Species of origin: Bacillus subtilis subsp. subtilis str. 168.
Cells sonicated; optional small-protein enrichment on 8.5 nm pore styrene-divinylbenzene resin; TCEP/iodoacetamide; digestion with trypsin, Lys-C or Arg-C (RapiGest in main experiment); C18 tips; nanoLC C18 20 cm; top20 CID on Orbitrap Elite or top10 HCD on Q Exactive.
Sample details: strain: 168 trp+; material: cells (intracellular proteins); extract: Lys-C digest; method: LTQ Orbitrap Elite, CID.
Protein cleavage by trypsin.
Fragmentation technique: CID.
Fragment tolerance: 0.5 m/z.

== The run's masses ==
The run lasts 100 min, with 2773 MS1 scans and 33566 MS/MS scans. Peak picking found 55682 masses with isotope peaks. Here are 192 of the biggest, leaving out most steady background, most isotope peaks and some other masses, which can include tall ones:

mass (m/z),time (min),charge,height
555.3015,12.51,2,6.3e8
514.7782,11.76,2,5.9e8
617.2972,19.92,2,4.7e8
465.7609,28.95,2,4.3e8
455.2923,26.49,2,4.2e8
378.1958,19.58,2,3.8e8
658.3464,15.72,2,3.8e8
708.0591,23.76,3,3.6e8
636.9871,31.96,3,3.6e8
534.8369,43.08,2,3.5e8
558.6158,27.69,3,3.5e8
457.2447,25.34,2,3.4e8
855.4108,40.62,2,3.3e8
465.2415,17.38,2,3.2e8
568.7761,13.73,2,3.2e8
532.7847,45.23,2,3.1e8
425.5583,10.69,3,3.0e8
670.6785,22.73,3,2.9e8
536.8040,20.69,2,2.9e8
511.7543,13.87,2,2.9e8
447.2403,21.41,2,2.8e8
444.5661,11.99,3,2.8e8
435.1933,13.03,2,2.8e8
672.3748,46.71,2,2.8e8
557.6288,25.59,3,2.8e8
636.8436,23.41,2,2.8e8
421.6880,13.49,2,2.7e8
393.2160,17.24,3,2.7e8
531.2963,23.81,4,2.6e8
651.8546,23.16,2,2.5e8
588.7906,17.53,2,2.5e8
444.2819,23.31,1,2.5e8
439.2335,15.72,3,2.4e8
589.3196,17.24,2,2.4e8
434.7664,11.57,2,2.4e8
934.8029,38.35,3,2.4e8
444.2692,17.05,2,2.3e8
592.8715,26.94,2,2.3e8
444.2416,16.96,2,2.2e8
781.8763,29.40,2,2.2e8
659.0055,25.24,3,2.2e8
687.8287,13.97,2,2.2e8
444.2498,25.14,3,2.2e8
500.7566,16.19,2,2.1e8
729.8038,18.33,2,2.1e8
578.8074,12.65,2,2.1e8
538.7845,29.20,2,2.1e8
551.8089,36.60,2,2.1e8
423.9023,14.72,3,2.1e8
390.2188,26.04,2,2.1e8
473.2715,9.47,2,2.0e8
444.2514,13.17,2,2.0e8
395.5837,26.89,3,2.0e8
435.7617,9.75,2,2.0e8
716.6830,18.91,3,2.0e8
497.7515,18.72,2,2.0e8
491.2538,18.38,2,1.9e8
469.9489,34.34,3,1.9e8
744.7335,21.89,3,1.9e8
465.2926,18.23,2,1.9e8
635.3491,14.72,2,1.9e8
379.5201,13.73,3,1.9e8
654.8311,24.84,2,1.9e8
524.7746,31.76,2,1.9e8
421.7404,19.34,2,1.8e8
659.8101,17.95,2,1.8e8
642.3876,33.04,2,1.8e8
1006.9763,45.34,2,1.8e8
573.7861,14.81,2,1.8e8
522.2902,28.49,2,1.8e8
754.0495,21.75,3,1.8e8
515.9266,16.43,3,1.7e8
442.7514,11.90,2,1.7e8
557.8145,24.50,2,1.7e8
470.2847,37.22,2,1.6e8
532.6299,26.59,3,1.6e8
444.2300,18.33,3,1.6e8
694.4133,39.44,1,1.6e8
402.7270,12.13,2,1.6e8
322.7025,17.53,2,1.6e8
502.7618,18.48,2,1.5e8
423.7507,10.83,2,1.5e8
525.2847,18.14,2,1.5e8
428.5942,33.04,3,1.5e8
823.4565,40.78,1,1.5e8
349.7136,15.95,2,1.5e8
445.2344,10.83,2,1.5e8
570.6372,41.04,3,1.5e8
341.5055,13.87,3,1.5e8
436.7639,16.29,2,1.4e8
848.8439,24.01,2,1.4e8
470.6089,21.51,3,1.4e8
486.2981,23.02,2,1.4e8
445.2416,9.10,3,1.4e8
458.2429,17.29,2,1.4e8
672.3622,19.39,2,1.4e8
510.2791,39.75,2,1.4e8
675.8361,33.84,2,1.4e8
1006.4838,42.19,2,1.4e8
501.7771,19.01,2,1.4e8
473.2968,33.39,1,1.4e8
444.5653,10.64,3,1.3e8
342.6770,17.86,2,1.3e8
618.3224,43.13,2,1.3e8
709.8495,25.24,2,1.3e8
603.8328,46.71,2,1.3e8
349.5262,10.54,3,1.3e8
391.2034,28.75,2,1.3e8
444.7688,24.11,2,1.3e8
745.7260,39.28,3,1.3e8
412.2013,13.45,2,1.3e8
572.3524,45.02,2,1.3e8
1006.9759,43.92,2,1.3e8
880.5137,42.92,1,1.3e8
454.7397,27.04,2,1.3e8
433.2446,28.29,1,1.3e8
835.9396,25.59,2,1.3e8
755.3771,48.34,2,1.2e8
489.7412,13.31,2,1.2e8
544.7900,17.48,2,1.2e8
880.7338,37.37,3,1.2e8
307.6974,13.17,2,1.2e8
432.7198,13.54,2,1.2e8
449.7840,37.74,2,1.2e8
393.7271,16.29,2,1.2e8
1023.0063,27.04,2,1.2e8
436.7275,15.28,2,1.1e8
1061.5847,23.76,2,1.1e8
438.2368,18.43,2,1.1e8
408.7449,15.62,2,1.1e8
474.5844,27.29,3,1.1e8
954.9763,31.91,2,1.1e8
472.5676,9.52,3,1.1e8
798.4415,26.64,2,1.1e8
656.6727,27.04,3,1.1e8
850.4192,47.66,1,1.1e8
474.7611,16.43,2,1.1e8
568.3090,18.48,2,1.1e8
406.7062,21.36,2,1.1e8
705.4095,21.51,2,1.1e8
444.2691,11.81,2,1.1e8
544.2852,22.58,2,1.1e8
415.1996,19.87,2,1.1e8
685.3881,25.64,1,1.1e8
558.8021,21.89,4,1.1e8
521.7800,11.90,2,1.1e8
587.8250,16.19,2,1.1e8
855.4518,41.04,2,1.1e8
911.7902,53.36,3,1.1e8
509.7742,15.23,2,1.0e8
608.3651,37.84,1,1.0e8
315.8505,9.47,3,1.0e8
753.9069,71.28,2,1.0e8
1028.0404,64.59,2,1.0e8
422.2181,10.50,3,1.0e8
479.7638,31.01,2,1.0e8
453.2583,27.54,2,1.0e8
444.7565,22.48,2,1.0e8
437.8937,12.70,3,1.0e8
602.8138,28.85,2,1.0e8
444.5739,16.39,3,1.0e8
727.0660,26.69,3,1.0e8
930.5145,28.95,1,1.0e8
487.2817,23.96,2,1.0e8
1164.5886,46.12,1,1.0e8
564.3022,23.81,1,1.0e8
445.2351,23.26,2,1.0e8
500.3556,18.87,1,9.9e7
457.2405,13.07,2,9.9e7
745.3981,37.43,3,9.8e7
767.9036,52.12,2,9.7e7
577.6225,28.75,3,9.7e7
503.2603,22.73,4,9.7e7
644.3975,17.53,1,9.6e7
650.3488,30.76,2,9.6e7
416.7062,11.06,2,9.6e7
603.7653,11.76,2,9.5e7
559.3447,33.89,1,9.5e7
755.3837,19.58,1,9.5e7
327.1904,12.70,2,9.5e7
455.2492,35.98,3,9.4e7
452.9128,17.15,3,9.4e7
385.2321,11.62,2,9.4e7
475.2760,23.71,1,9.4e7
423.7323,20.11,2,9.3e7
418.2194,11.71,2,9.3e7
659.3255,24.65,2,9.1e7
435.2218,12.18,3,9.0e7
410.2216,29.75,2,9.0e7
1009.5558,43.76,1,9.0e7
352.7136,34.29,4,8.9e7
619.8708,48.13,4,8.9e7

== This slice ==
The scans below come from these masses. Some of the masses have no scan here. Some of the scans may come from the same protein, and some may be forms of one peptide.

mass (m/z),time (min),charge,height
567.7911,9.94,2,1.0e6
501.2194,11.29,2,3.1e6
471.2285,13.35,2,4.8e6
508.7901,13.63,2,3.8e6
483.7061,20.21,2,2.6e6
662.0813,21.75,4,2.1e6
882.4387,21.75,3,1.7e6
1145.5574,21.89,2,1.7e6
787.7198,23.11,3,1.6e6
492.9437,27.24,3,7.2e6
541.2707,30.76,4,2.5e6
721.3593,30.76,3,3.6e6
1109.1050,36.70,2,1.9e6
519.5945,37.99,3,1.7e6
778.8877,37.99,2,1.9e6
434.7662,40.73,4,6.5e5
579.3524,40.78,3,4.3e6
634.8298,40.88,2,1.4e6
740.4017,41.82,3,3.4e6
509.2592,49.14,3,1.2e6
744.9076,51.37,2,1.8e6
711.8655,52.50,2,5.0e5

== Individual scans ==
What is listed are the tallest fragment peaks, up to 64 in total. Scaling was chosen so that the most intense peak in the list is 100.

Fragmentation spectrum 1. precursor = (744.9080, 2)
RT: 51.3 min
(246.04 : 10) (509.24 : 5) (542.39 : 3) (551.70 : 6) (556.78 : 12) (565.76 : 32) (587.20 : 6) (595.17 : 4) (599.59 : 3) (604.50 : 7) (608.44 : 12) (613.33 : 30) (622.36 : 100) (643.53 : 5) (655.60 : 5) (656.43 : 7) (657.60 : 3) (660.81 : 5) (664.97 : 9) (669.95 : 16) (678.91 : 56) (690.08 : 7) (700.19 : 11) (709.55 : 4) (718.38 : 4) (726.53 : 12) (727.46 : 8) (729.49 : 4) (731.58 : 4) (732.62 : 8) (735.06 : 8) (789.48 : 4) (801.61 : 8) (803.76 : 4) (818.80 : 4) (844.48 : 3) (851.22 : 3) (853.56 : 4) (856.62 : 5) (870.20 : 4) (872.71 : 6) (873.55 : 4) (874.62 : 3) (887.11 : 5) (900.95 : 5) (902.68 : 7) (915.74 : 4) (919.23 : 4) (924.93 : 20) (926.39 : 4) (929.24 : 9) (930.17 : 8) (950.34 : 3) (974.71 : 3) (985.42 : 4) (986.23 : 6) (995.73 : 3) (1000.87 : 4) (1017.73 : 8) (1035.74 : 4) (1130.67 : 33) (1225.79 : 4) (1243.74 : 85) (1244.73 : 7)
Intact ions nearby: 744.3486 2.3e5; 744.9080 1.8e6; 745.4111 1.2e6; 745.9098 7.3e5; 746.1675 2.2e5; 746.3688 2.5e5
Fragment assignments: 246.04 is y2 +IN | 789.48 is y7 | 709.55 is y12(2+) | 801.61 is b7 | 1130.67 is b10 +TDL | 565.76 is b10(2+) | 1243.74 is b11 +I | 622.36 is b11(2+) | 678.91 is b12(2+) +I | 1225.79 is b11-H2O | 1017.73 is y9 or b9 | 1244.73 is b11 iso1
Sequences that fit:
1. AMLRDLTTDLIIN (confidence 99%)

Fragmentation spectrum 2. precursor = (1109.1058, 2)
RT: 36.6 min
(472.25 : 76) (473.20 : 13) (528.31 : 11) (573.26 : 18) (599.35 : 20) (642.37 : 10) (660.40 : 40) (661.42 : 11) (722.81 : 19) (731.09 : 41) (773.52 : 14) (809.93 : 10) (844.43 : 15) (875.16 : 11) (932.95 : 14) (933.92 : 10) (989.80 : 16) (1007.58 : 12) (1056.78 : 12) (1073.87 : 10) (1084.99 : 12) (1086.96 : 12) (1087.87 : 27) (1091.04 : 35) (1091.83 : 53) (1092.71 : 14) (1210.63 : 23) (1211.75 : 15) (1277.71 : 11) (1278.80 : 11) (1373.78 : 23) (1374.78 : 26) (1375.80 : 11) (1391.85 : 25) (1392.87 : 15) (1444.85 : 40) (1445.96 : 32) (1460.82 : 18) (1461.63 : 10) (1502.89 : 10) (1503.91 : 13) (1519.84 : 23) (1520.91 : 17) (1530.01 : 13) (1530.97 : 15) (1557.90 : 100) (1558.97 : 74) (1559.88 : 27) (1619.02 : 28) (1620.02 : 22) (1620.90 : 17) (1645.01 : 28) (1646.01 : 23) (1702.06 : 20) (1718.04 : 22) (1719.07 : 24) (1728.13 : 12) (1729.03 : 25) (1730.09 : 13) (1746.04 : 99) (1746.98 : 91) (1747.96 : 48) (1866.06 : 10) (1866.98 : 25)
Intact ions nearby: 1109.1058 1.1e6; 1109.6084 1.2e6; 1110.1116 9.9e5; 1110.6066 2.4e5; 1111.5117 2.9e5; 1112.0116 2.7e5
Fragment assignments: 472.25 is y4 | 573.26 is y5 +T | 660.40 is y6 +S | 773.52 is y7 +I | 844.43 is y8 +A | 1007.58 is y9 +Y | 1277.71 is y11 +NR | 1391.85 is y12 +N | 1519.84 is y13 +Q | 1619.02 is y14 +V | 809.93 is y14(2+) | 1718.04 is y15 +V | 989.80 is y17(2+) +IF | 1073.87 is y19(2+) +PA | 599.35 is b6 | 1210.63 is b11 | 1373.78 is b12 +Y | 1444.85 is b13 +A | 1557.90 is b14 +I | 1645.01 is b15 +S | 1746.04 is b16 +T | 642.37 is y6-H2O | 1374.78 is y12-NH3 | 1502.89 is y13-NH3 | 1729.03 is b16-NH3 | 473.20 is y4 iso1 | 661.42 is y6 iso1 | 1211.75 is b11 iso1 | 1375.80 is y12-NH3 iso1 | 1392.87 is y12 iso1 | 1445.96 is b13 iso1 | 1520.91 is y13 iso1 | 1558.97 is b14 iso1 | 1620.02 is y14 iso1 | 1646.01 is b15 iso1 | 1719.07 is y15 iso1 | 1730.09 is b16-NH3 iso1 | 1746.98 is b16 iso1
Sequences that fit:
1. APAIFVVQNNRYAISTPVEK (confidence 99%)

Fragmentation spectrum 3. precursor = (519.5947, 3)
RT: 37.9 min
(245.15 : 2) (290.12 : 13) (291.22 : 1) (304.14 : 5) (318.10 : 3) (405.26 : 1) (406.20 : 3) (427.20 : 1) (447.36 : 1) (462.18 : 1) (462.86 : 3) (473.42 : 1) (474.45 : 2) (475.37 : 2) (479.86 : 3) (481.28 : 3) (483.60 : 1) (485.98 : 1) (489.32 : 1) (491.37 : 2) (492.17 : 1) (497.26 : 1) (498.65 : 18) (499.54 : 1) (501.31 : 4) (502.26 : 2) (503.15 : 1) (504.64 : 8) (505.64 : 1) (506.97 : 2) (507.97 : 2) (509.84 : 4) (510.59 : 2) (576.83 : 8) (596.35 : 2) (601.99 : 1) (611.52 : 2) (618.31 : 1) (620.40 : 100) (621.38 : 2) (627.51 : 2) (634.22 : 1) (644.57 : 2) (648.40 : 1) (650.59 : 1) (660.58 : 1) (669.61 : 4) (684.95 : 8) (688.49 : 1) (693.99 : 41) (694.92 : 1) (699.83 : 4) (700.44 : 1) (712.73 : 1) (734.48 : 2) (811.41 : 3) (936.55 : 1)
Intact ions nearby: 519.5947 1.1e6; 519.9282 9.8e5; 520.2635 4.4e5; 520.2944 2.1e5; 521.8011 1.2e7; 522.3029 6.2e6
Fragment assignments: 304.14 is y2 +ER | 576.83 is y9(2+) | 620.40 is y10(2+) +S | 693.99 is y11(2+) +F | 318.10 is b2 +(+57.02)-LF | 481.28 is b8(2+) | 734.48 is y5-H2O | 611.52 is y10-H2O(2+) | 684.95 is y11-H2O(2+) | 290.12 is a2
Sequences that fit:
1. (+57.02)-LFSDIATRYEER (confidence 85%)

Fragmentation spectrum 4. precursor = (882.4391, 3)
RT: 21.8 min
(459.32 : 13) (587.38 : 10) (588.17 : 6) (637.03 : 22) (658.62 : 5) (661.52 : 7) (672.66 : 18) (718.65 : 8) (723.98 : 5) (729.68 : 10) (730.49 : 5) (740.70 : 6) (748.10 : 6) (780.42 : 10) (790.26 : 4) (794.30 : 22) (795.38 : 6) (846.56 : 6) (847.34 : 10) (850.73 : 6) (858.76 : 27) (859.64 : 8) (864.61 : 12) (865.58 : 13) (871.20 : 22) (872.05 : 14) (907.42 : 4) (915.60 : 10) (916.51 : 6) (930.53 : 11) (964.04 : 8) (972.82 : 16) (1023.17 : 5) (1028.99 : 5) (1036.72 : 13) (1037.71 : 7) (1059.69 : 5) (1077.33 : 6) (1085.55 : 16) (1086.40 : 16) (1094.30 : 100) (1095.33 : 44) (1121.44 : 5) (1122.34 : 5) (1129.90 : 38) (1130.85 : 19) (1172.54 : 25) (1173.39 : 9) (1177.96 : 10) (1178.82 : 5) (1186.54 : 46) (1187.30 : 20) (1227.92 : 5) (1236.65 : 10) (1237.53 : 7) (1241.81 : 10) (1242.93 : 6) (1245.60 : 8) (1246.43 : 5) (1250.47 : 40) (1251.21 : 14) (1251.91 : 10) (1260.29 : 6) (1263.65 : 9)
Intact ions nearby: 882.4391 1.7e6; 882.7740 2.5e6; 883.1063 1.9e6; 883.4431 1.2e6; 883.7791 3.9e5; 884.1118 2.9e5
Fragment assignments: 459.32 is y4 | 1059.69 is y9 | 661.52 is b6 | 587.38 is b10(2+) | 637.03 is b11(2+) +V | 672.66 is b12(2+) +A | 729.68 is b13(2+) +N | 794.30 is b14(2+) +E | 915.60 is b16(2+) +EN | 972.82 is b17(2+) +N | 1036.72 is b18(2+) +Q | 1094.30 is b19(2+) +D | 1129.90 is b20(2+) +A | 1186.54 is b21(2+) +L | 1250.47 is b22(2+) +Q | 858.76 is y15(2+) or b15(2+) | 930.53 is y8 or b8
Sequences that fit:
1. RQAAAYIRNEVANEENNQDALQK (confidence 99%)

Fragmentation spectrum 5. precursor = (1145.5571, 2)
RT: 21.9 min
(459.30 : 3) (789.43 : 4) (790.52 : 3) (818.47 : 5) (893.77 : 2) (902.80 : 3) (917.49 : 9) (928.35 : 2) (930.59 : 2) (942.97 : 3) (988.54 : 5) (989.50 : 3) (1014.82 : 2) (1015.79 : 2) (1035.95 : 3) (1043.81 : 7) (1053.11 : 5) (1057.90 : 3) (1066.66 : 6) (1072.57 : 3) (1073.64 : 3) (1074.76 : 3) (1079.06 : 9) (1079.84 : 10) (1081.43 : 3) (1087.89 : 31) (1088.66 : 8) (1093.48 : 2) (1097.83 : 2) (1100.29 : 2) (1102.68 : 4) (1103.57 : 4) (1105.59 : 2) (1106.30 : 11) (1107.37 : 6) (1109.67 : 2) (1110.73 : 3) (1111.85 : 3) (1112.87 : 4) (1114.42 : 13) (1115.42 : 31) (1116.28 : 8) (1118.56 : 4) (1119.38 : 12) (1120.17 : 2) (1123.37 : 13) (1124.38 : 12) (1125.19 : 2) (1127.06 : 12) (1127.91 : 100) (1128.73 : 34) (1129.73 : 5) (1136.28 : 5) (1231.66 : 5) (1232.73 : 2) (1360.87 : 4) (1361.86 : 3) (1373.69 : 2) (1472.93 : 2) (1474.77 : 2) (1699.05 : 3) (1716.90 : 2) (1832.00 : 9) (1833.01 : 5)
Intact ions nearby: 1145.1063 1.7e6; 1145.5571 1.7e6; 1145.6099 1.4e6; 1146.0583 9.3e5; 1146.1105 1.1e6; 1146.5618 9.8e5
Fragment assignments: 459.30 is y4 | 930.59 is y8 | 1373.69 is y12 | 818.47 is b7 | 917.49 is b8 +V | 988.54 is b9 +A | 1102.68 is b10 +N | 1231.66 is b11 +E | 1360.87 is b12 +E | 1474.77 is b13 +N | 1716.90 is b15 +NQ | 1832.00 is b16 +D | 989.50 is b9 iso1 | 1232.73 is b11 iso1 | 1361.86 is b12 iso1 | 1833.01 is b16 iso1
Sequences that fit:
1. AAYIRNEVANEENNQDALQK (confidence 90%)

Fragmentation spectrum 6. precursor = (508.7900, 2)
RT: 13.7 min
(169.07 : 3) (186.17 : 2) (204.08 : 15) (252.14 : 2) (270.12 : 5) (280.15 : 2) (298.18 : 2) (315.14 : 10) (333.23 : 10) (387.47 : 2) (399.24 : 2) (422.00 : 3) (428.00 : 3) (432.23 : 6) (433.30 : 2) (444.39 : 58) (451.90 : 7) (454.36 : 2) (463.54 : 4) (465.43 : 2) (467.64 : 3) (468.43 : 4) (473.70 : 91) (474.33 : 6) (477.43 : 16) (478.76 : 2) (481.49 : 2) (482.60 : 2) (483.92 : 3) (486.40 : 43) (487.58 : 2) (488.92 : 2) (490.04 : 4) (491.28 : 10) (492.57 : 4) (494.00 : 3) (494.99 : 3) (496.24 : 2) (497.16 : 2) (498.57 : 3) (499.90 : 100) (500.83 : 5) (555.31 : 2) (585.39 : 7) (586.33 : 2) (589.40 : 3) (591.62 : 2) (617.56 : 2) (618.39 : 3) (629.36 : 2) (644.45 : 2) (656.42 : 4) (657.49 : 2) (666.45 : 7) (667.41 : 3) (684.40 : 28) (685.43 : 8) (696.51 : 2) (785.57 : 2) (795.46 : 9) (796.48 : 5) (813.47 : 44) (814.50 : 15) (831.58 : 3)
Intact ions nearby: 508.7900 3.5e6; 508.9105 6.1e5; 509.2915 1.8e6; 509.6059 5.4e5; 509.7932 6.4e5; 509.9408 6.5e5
Fragment assignments: none made
Sequences that fit: unidentified

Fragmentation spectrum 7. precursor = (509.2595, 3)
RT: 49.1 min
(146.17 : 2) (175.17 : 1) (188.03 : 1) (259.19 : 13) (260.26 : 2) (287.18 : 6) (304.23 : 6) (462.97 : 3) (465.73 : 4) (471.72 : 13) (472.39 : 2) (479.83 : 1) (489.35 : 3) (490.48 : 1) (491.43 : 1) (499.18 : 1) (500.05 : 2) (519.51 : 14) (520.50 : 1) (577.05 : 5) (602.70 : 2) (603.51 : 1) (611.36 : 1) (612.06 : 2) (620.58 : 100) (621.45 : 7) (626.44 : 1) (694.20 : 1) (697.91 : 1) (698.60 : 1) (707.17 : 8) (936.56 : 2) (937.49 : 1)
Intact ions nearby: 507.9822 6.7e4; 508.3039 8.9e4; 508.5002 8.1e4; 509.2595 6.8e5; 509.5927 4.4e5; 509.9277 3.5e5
Against scan 3, the neutral mass is about 31.01 Da lighter. The peaks in common include scan 3's y2, y9(2+) and y10(2+). Moved by the same mass, divided by the ion's charge: that scan's b8(2+) to 465.73.
Fragment assignments: 304.23 is y2 +ER | 519.51 is y8(2+) | 577.05 is y9(2+) +D | 620.58 is y10(2+) +S | 489.35 is b4 | 465.73 is b8(2+) | 259.19 is a2 | 490.48 is b4 iso1
Sequences that fit:
1. (+26.02)-LFSDIATRYEER (confidence 80%)

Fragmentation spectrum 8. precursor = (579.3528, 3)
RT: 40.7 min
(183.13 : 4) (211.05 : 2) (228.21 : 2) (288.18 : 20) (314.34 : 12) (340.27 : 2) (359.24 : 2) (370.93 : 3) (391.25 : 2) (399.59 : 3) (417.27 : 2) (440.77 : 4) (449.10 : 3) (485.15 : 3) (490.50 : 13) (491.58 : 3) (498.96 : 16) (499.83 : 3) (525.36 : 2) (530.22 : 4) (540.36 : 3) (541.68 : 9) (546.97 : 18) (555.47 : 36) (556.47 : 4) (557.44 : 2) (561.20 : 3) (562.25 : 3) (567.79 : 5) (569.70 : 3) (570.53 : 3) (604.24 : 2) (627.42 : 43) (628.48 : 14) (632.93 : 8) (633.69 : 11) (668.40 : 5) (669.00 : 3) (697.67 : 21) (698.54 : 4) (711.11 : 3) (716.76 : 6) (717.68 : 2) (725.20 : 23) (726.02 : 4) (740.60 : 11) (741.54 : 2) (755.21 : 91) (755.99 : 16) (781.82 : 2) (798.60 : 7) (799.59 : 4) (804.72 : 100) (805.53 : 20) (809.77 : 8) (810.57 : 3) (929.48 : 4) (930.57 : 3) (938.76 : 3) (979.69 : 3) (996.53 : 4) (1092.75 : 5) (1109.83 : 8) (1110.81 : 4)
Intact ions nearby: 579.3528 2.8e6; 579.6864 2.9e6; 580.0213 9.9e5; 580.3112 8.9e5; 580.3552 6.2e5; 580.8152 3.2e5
Fragment assignments: 288.18 is y2 +LR | 417.27 is y3 +E | 627.42 is y5 +PI | 314.34 is y5(2+) | 740.60 is y6 +I | 938.76 is y8 +VV | 632.93 is y11(2+) +LGR | 697.67 is y12(2+) +E | 755.21 is y13(2+) +D | 804.72 is y14(2+) +V | 228.21 is b2 +KV | 798.60 is b7 | 498.96 is b9(2+) +VV | 1109.83 is b10 +I | 555.47 is b10(2+) | 725.20 is b13(2+) +PIE | 781.82 is b14(2+) +L | 628.48 is y5 iso1 | 741.54 is y6 iso1 | 799.59 is b7 iso1 | 1110.81 is b10 iso1
Sequences that fit:
1. KVDELGRVVIPIELR (confidence 99%)

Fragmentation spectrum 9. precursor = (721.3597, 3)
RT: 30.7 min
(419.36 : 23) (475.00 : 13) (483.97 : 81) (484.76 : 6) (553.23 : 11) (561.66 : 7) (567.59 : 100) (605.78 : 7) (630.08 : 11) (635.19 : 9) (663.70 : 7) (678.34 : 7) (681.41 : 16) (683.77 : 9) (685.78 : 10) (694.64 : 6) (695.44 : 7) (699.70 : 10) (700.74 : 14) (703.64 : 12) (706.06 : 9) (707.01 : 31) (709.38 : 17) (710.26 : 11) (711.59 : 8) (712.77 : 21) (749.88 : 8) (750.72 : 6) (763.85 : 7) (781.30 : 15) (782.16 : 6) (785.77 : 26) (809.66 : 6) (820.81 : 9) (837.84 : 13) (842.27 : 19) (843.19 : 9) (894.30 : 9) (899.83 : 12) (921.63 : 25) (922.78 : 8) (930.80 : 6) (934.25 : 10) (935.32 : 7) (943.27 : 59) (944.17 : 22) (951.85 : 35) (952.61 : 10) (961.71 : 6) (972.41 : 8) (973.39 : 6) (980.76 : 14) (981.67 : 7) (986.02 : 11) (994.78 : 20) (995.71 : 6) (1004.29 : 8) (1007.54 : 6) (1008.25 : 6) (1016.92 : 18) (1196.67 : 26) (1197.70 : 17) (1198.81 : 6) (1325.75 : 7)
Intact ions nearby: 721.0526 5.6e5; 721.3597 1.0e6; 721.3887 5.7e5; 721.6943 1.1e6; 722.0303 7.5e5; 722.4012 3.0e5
Fragment assignments: 553.23 is y5 | 681.41 is y6 +Q | 419.36 is y7(2+) +R | 483.97 is y8(2+) +E | 630.08 is y10(2+) +YE | 567.59 is y14(3+) | 605.78 is y15(3+) +D | 951.85 is y16(2+) +S | 1196.67 is b10 | 1325.75 is b11 +E | 994.78 is b17(2+) | 1197.70 is b10 iso1
Sequences that fit:
1. LFSDIATRYEERQGGYTR (confidence 90%)

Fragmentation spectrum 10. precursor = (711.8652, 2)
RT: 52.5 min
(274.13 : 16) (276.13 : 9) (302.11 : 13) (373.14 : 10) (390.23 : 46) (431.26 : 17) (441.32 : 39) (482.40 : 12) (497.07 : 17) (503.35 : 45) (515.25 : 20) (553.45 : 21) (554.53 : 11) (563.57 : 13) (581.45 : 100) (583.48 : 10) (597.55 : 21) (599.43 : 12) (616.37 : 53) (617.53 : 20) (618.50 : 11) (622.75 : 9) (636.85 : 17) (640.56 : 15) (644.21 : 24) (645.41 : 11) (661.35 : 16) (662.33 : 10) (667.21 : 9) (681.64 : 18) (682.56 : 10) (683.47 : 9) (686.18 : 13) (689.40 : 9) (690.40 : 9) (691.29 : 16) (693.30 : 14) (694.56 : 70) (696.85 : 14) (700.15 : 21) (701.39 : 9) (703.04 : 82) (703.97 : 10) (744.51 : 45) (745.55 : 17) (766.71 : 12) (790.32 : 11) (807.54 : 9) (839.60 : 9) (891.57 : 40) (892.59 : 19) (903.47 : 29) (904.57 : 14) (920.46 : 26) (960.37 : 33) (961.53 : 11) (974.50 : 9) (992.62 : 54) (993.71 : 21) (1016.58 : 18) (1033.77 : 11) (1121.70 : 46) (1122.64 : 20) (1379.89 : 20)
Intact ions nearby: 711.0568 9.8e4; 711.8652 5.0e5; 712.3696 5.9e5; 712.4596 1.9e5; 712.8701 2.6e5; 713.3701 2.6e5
Fragment assignments: 276.13 is y2 +EK | 390.23 is y3 +N | 503.35 is y4 +L | 616.37 is y5 +I | 744.51 is y6 +Q | 891.57 is y7 +F | 992.62 is y8 +T | 497.07 is y8(2+) | 1121.70 is y9 +E | 302.11 is b2 +(+26.02)-QF | 431.26 is b3 +E | 807.54 is b6 +TFQ | 920.46 is b7 +I | 599.43 is y5-NH3 | 515.25 is b4-NH3 | 661.35 is b5-H2O | 790.32 is b6-NH3 | 903.47 is b7-NH3 | 1016.58 is b8-NH3 | 274.13 is a2 | 703.04 is precursor-H2O(2+) | 617.53 is y5 iso1 | 745.55 is y6 iso1 | 892.59 is y7 iso1 | 904.57 is b7-NH3 iso1 | 993.71 is y8 iso1 | 1122.64 is y9 iso1
Sequences that fit:
1. (+26.02)-QFETFQILNEK (confidence 85%)

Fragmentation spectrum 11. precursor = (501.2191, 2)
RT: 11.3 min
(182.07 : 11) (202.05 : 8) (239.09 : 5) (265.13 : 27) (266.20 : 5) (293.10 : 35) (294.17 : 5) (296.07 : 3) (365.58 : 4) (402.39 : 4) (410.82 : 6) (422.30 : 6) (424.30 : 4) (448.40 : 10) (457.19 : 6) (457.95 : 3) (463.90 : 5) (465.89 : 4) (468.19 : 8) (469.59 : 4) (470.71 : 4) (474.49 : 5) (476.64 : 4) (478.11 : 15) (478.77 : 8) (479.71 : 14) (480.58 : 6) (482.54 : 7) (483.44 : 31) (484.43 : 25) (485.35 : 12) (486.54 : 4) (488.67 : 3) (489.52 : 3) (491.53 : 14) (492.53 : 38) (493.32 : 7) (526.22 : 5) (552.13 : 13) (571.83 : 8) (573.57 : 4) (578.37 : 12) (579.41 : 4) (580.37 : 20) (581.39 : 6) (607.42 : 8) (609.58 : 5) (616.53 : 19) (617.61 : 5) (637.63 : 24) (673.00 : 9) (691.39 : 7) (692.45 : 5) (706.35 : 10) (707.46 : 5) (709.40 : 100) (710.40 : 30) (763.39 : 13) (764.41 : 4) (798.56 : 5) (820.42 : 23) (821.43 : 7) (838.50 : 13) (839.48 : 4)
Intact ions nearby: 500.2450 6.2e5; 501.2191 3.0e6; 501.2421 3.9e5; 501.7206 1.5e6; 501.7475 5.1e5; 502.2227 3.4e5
Fragment assignments: 182.07 is y1 +Y | 239.09 is y2 +G | 424.30 is y4 +QG | 580.37 is y5 +R | 709.40 is y6 +E | 838.50 is y7 +E | 293.10 is b2 +YE | 422.30 is b3 +E | 578.37 is b4 +R | 706.35 is b5 +Q | 763.39 is b6 +G | 820.42 is b7 +G | 691.39 is y6-H2O | 265.13 is a2 | 492.53 is precursor-H2O(2+) | 579.41 is b4 iso1 | 581.39 is y5 iso1 | 707.46 is b5 iso1 | 710.40 is y6 iso1 | 764.41 is b6 iso1 | 839.48 is y7 iso1
Sequences that fit:
1. YEERQGGY (confidence 99%)

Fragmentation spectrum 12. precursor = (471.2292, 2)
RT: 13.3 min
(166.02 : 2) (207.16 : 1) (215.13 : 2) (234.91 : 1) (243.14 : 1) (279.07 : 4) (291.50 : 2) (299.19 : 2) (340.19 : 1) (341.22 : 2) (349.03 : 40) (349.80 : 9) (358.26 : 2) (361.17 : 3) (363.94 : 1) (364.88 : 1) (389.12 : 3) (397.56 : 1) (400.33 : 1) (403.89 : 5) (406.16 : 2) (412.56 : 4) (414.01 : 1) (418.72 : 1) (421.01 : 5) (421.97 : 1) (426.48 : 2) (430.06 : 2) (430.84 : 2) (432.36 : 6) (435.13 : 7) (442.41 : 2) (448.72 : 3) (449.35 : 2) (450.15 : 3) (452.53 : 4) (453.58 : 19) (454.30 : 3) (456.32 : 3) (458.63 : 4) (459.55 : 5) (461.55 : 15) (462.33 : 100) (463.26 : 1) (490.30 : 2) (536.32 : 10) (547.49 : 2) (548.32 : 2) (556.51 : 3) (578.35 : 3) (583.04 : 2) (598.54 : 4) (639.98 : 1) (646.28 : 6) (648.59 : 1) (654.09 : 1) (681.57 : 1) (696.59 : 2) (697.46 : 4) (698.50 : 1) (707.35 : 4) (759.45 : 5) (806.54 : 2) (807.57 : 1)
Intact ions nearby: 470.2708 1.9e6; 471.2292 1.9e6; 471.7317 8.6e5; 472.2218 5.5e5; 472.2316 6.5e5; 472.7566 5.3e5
Fragment assignments: 279.07 is y2 +IM(+15.99) | 435.13 is y3 +R | 536.32 is y4 +T | 406.16 is b4 | 389.12 is b4-NH3 | 646.28 is b6-NH3 | 759.45 is b7-NH3 | 215.13 is a3 | 462.33 is precursor-H2O(2+)
Sequences that fit:
1. QGGYTRIM(+15.99) (confidence 95%)

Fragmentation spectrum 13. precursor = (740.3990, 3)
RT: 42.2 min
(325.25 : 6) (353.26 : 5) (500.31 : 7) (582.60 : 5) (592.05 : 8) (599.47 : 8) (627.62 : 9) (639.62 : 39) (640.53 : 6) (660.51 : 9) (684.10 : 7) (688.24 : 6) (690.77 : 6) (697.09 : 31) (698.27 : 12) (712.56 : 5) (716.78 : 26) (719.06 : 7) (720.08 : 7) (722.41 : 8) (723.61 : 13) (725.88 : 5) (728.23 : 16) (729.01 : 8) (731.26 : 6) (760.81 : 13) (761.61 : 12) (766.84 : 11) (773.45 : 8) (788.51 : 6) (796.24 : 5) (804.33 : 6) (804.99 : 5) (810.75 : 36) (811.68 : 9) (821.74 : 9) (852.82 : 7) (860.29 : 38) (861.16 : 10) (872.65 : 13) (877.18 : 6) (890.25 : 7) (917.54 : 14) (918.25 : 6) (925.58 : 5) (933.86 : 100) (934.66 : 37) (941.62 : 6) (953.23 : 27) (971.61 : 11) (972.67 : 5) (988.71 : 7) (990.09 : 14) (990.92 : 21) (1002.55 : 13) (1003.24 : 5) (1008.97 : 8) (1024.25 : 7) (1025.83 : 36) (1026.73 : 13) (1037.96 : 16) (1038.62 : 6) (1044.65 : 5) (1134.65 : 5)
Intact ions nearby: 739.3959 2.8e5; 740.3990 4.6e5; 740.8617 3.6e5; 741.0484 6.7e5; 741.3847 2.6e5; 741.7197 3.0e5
Fragment assignments: 773.45 is y7 | 582.60 is y10(2+) +RYA | 639.62 is y11(2+) +N(+0.98) | 697.09 is y12(2+) +N | 760.81 is y13(2+) +Q | 810.75 is y14(2+) +V | 860.29 is y15(2+) +V | 933.86 is y16(2+) +F | 990.09 is y17(2+) +I | 1025.83 is y18(2+) +A | 716.78 is y19(3+) +P | 353.26 is b4 | 500.31 is b5 +F | 599.47 is b6 +V | 723.61 is b13(2+) | 660.51 is y6 or y17(3+)
Sequences that fit:
1. APAIFVVQNN(+0.98)RYAISTPVEK via the M+1 peak (confidence 50%)
2. APAIFVVQN(+0.98)N(+0.98)RYAISTPVEK (confidence 20%)
3. APAIFVVQ(+0.98)N(+0.98)NRYAISTPVEK (confidence 10%)
4. APAIFVVQ(+0.98)NN(+0.98)RYAISTPVEK (confidence 5%)

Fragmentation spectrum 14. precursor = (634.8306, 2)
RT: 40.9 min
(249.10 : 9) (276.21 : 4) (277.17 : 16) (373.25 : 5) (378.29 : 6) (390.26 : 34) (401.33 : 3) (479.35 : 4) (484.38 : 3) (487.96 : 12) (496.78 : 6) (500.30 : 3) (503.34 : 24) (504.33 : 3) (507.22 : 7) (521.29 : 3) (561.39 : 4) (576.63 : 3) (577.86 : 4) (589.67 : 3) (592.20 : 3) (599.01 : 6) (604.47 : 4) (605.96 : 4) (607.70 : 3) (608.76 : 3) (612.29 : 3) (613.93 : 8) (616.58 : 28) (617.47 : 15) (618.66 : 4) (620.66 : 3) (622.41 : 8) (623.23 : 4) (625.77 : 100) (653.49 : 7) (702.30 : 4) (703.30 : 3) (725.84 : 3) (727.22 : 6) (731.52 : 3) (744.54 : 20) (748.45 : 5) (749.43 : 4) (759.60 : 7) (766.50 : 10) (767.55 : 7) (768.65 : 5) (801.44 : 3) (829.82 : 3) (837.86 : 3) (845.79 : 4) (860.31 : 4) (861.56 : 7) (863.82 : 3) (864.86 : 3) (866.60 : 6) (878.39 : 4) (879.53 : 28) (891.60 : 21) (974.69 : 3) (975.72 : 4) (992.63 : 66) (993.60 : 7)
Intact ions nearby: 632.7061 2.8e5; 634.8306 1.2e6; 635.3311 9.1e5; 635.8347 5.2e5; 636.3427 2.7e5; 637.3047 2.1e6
Against scan 10, this peptide measures about 154.07 Da lighter. Shared peaks include that scan's y2, y3, y4, y5, y6, y7 and y8. Moved by the same mass: that scan's b3 to 277.17 (b2 here), b6 to 653.49 (b5 here), b7 to 766.50 (b6 here).
Fragment assignments: 276.21 is y2 +EK | 390.26 is y3 +N | 503.34 is y4 +L | 616.58 is y5 +I | 744.54 is y6 +Q | 891.60 is y7 +F | 992.63 is y8 +T | 277.17 is b2 +FE | 378.29 is b3 +T | 653.49 is b5 +FQ | 766.50 is b6 +I | 879.53 is b7 +L | 993.60 is b8 +N | 373.25 is y3-NH3 | 974.69 is y8-H2O | 487.96 is y8-H2O(2+) | 507.22 is b4-H2O | 748.45 is b6-H2O | 861.56 is b7-H2O | 249.10 is a2 | 625.77 is precursor-H2O(2+) | 504.33 is y4 iso1
Sequences that fit:
1. FETFQILNEK (confidence 99%)

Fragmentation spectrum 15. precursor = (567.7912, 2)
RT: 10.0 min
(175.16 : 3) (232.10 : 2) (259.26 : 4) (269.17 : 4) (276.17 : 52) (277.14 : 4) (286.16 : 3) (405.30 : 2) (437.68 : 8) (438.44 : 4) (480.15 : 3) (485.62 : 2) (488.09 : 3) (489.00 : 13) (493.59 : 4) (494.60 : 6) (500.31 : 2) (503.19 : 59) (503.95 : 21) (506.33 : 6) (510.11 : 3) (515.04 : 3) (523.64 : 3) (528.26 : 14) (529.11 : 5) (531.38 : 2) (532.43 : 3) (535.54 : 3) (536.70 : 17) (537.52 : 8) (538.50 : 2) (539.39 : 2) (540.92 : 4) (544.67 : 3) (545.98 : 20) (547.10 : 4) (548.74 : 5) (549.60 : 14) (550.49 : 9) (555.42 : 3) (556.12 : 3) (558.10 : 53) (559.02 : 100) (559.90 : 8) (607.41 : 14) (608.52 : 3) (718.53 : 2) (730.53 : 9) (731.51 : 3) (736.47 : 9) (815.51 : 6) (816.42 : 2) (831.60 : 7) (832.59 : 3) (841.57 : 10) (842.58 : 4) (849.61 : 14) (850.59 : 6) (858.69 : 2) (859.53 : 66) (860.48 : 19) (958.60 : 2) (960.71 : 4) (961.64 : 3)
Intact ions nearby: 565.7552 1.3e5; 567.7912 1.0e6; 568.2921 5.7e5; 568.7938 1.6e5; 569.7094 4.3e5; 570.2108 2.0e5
Fragment assignments: 175.16 is y1 +R | 276.17 is y2 +T | 405.30 is y3 +E | 506.33 is y4 +T | 607.41 is y5 +T | 736.47 is y6 +E | 849.61 is y7 +I | 503.19 is y8(2+) +R | 286.16 is b2 +ER | 528.26 is b4 +IE | 730.53 is b6 +TT | 859.53 is b7 +E | 960.71 is b8 +T | 259.26 is y2-NH3 | 718.53 is y6-H2O | 269.17 is b2-NH3 | 841.57 is b7-H2O | 559.02 is precursor-H2O(2+) | 529.11 is b4 iso1 | 608.52 is y5 iso1 | 731.51 is b6 iso1 | 850.59 is y7 iso1 | 860.48 is b7 iso1 | 961.64 is b8 iso1
Sequences that fit:
1. ERIETTETR (confidence 99%)

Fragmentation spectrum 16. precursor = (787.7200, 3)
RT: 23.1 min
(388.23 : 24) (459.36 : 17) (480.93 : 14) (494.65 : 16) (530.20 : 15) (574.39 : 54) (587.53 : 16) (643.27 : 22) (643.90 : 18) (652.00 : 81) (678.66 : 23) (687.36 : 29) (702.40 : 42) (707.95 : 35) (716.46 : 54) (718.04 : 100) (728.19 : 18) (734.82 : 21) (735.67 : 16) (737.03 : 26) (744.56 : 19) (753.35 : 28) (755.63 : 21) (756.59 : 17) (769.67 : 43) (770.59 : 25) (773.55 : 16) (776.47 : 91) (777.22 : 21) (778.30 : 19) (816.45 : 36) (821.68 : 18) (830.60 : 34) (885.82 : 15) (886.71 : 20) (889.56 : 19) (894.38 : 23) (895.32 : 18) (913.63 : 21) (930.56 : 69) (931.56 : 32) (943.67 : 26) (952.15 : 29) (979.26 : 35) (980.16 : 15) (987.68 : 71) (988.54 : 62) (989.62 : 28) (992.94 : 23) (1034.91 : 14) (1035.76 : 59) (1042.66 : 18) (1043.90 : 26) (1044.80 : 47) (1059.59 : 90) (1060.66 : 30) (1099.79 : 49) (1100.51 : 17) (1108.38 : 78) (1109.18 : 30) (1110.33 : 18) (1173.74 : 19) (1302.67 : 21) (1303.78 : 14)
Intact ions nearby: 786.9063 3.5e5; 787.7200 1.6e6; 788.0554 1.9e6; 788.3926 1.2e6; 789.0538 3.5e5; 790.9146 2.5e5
Relative to scan 5, this peptide measures about 71.04 Da heavier. Recurring here: scan 5's y4 and y8. Shifted by that mass: scan 5's b7 to 889.56 (b8 here), b10 to 1173.74 (b11 here).
Fragment assignments: 388.23 is y3 +LQK | 459.36 is y4 +A | 574.39 is y5 +D | 702.40 is y6 +Q | 816.45 is y7 +N | 930.56 is y8 +N | 687.36 is y12(2+) | 737.03 is y13(2+) +V | 992.94 is y17(2+) | 889.56 is b8 | 1173.74 is b11 +VAN | 587.53 is b11(2+) | 716.46 is b13(2+) +EE | 773.55 is b14(2+) +N | 830.60 is b15(2+) +N | 894.38 is b16(2+) +Q | 952.15 is b17(2+) +D | 987.68 is b18(2+) +A | 1043.90 is b19(2+) +L | 1108.38 is b20(2+) +Q | 530.20 is b10(2+) or y9(2+) | 652.00 is y11(2+) or b12(2+) | 1059.59 is y9 or b10 | 1302.67 is b12 or y11 | 931.56 is y8 iso1
Sequences that fit:
1. AAAYIRNEVANEENNQDALQK (confidence 99%)

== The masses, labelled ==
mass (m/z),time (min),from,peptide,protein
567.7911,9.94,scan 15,ERIETTETR,rplQ
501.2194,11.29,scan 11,YEERQGGY,rplQ
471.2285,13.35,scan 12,QGGYTRIM(+15.99),rplQ
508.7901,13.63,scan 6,unassigned,-
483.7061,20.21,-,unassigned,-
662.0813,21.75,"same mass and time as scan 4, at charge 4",RQAAAYIRNEVANEENNQDALQK,rplQ
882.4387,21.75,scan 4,RQAAAYIRNEVANEENNQDALQK,rplQ
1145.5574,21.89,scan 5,AAYIRNEVANEENNQDALQK,rplQ
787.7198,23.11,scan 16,AAAYIRNEVANEENNQDALQK,rplQ
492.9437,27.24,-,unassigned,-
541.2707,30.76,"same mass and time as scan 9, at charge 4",LFSDIATRYEERQGGYTR,rplQ
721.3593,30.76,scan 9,LFSDIATRYEERQGGYTR,rplQ
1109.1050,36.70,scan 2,APAIFVVQNNRYAISTPVEK,pdhA
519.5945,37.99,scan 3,(+57.02)-LFSDIATRYEER,rplQ
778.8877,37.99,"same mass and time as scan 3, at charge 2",(+57.02)-LFSDIATRYEER,rplQ
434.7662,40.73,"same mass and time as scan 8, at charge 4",KVDELGRVVIPIELR,abrB
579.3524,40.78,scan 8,KVDELGRVVIPIELR,abrB
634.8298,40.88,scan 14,FETFQILNEK,pdhA
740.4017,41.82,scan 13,APAIFVVQNN(+0.98)RYAISTPVEK via the M+1 peak (modification uncertain),pdhA
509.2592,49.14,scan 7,(+26.02)-LFSDIATRYEER (uncertain),"rplQ, if the peptide is right"
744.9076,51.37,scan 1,AMLRDLTTDLIIN,rplQ
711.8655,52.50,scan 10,(+26.02)-QFETFQILNEK,pdhA

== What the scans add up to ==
- Scans 1, 3, 4, 5, 9, 11, 12, 15 and 16: 9 peptides of Large ribosomal subunit protein bL17 (rplQ, P20277). These scans cover residues 15-36 and 60-102 of its 120 residues. Scan 7 may belong here too.
- Scans 2, 10, 13 and 14: 3 peptides of Pyruvate dehydrogenase E1 component subunit alpha (pdhA, P21881). These scans cover residues 22-32 and 196-215 of its 371 residues.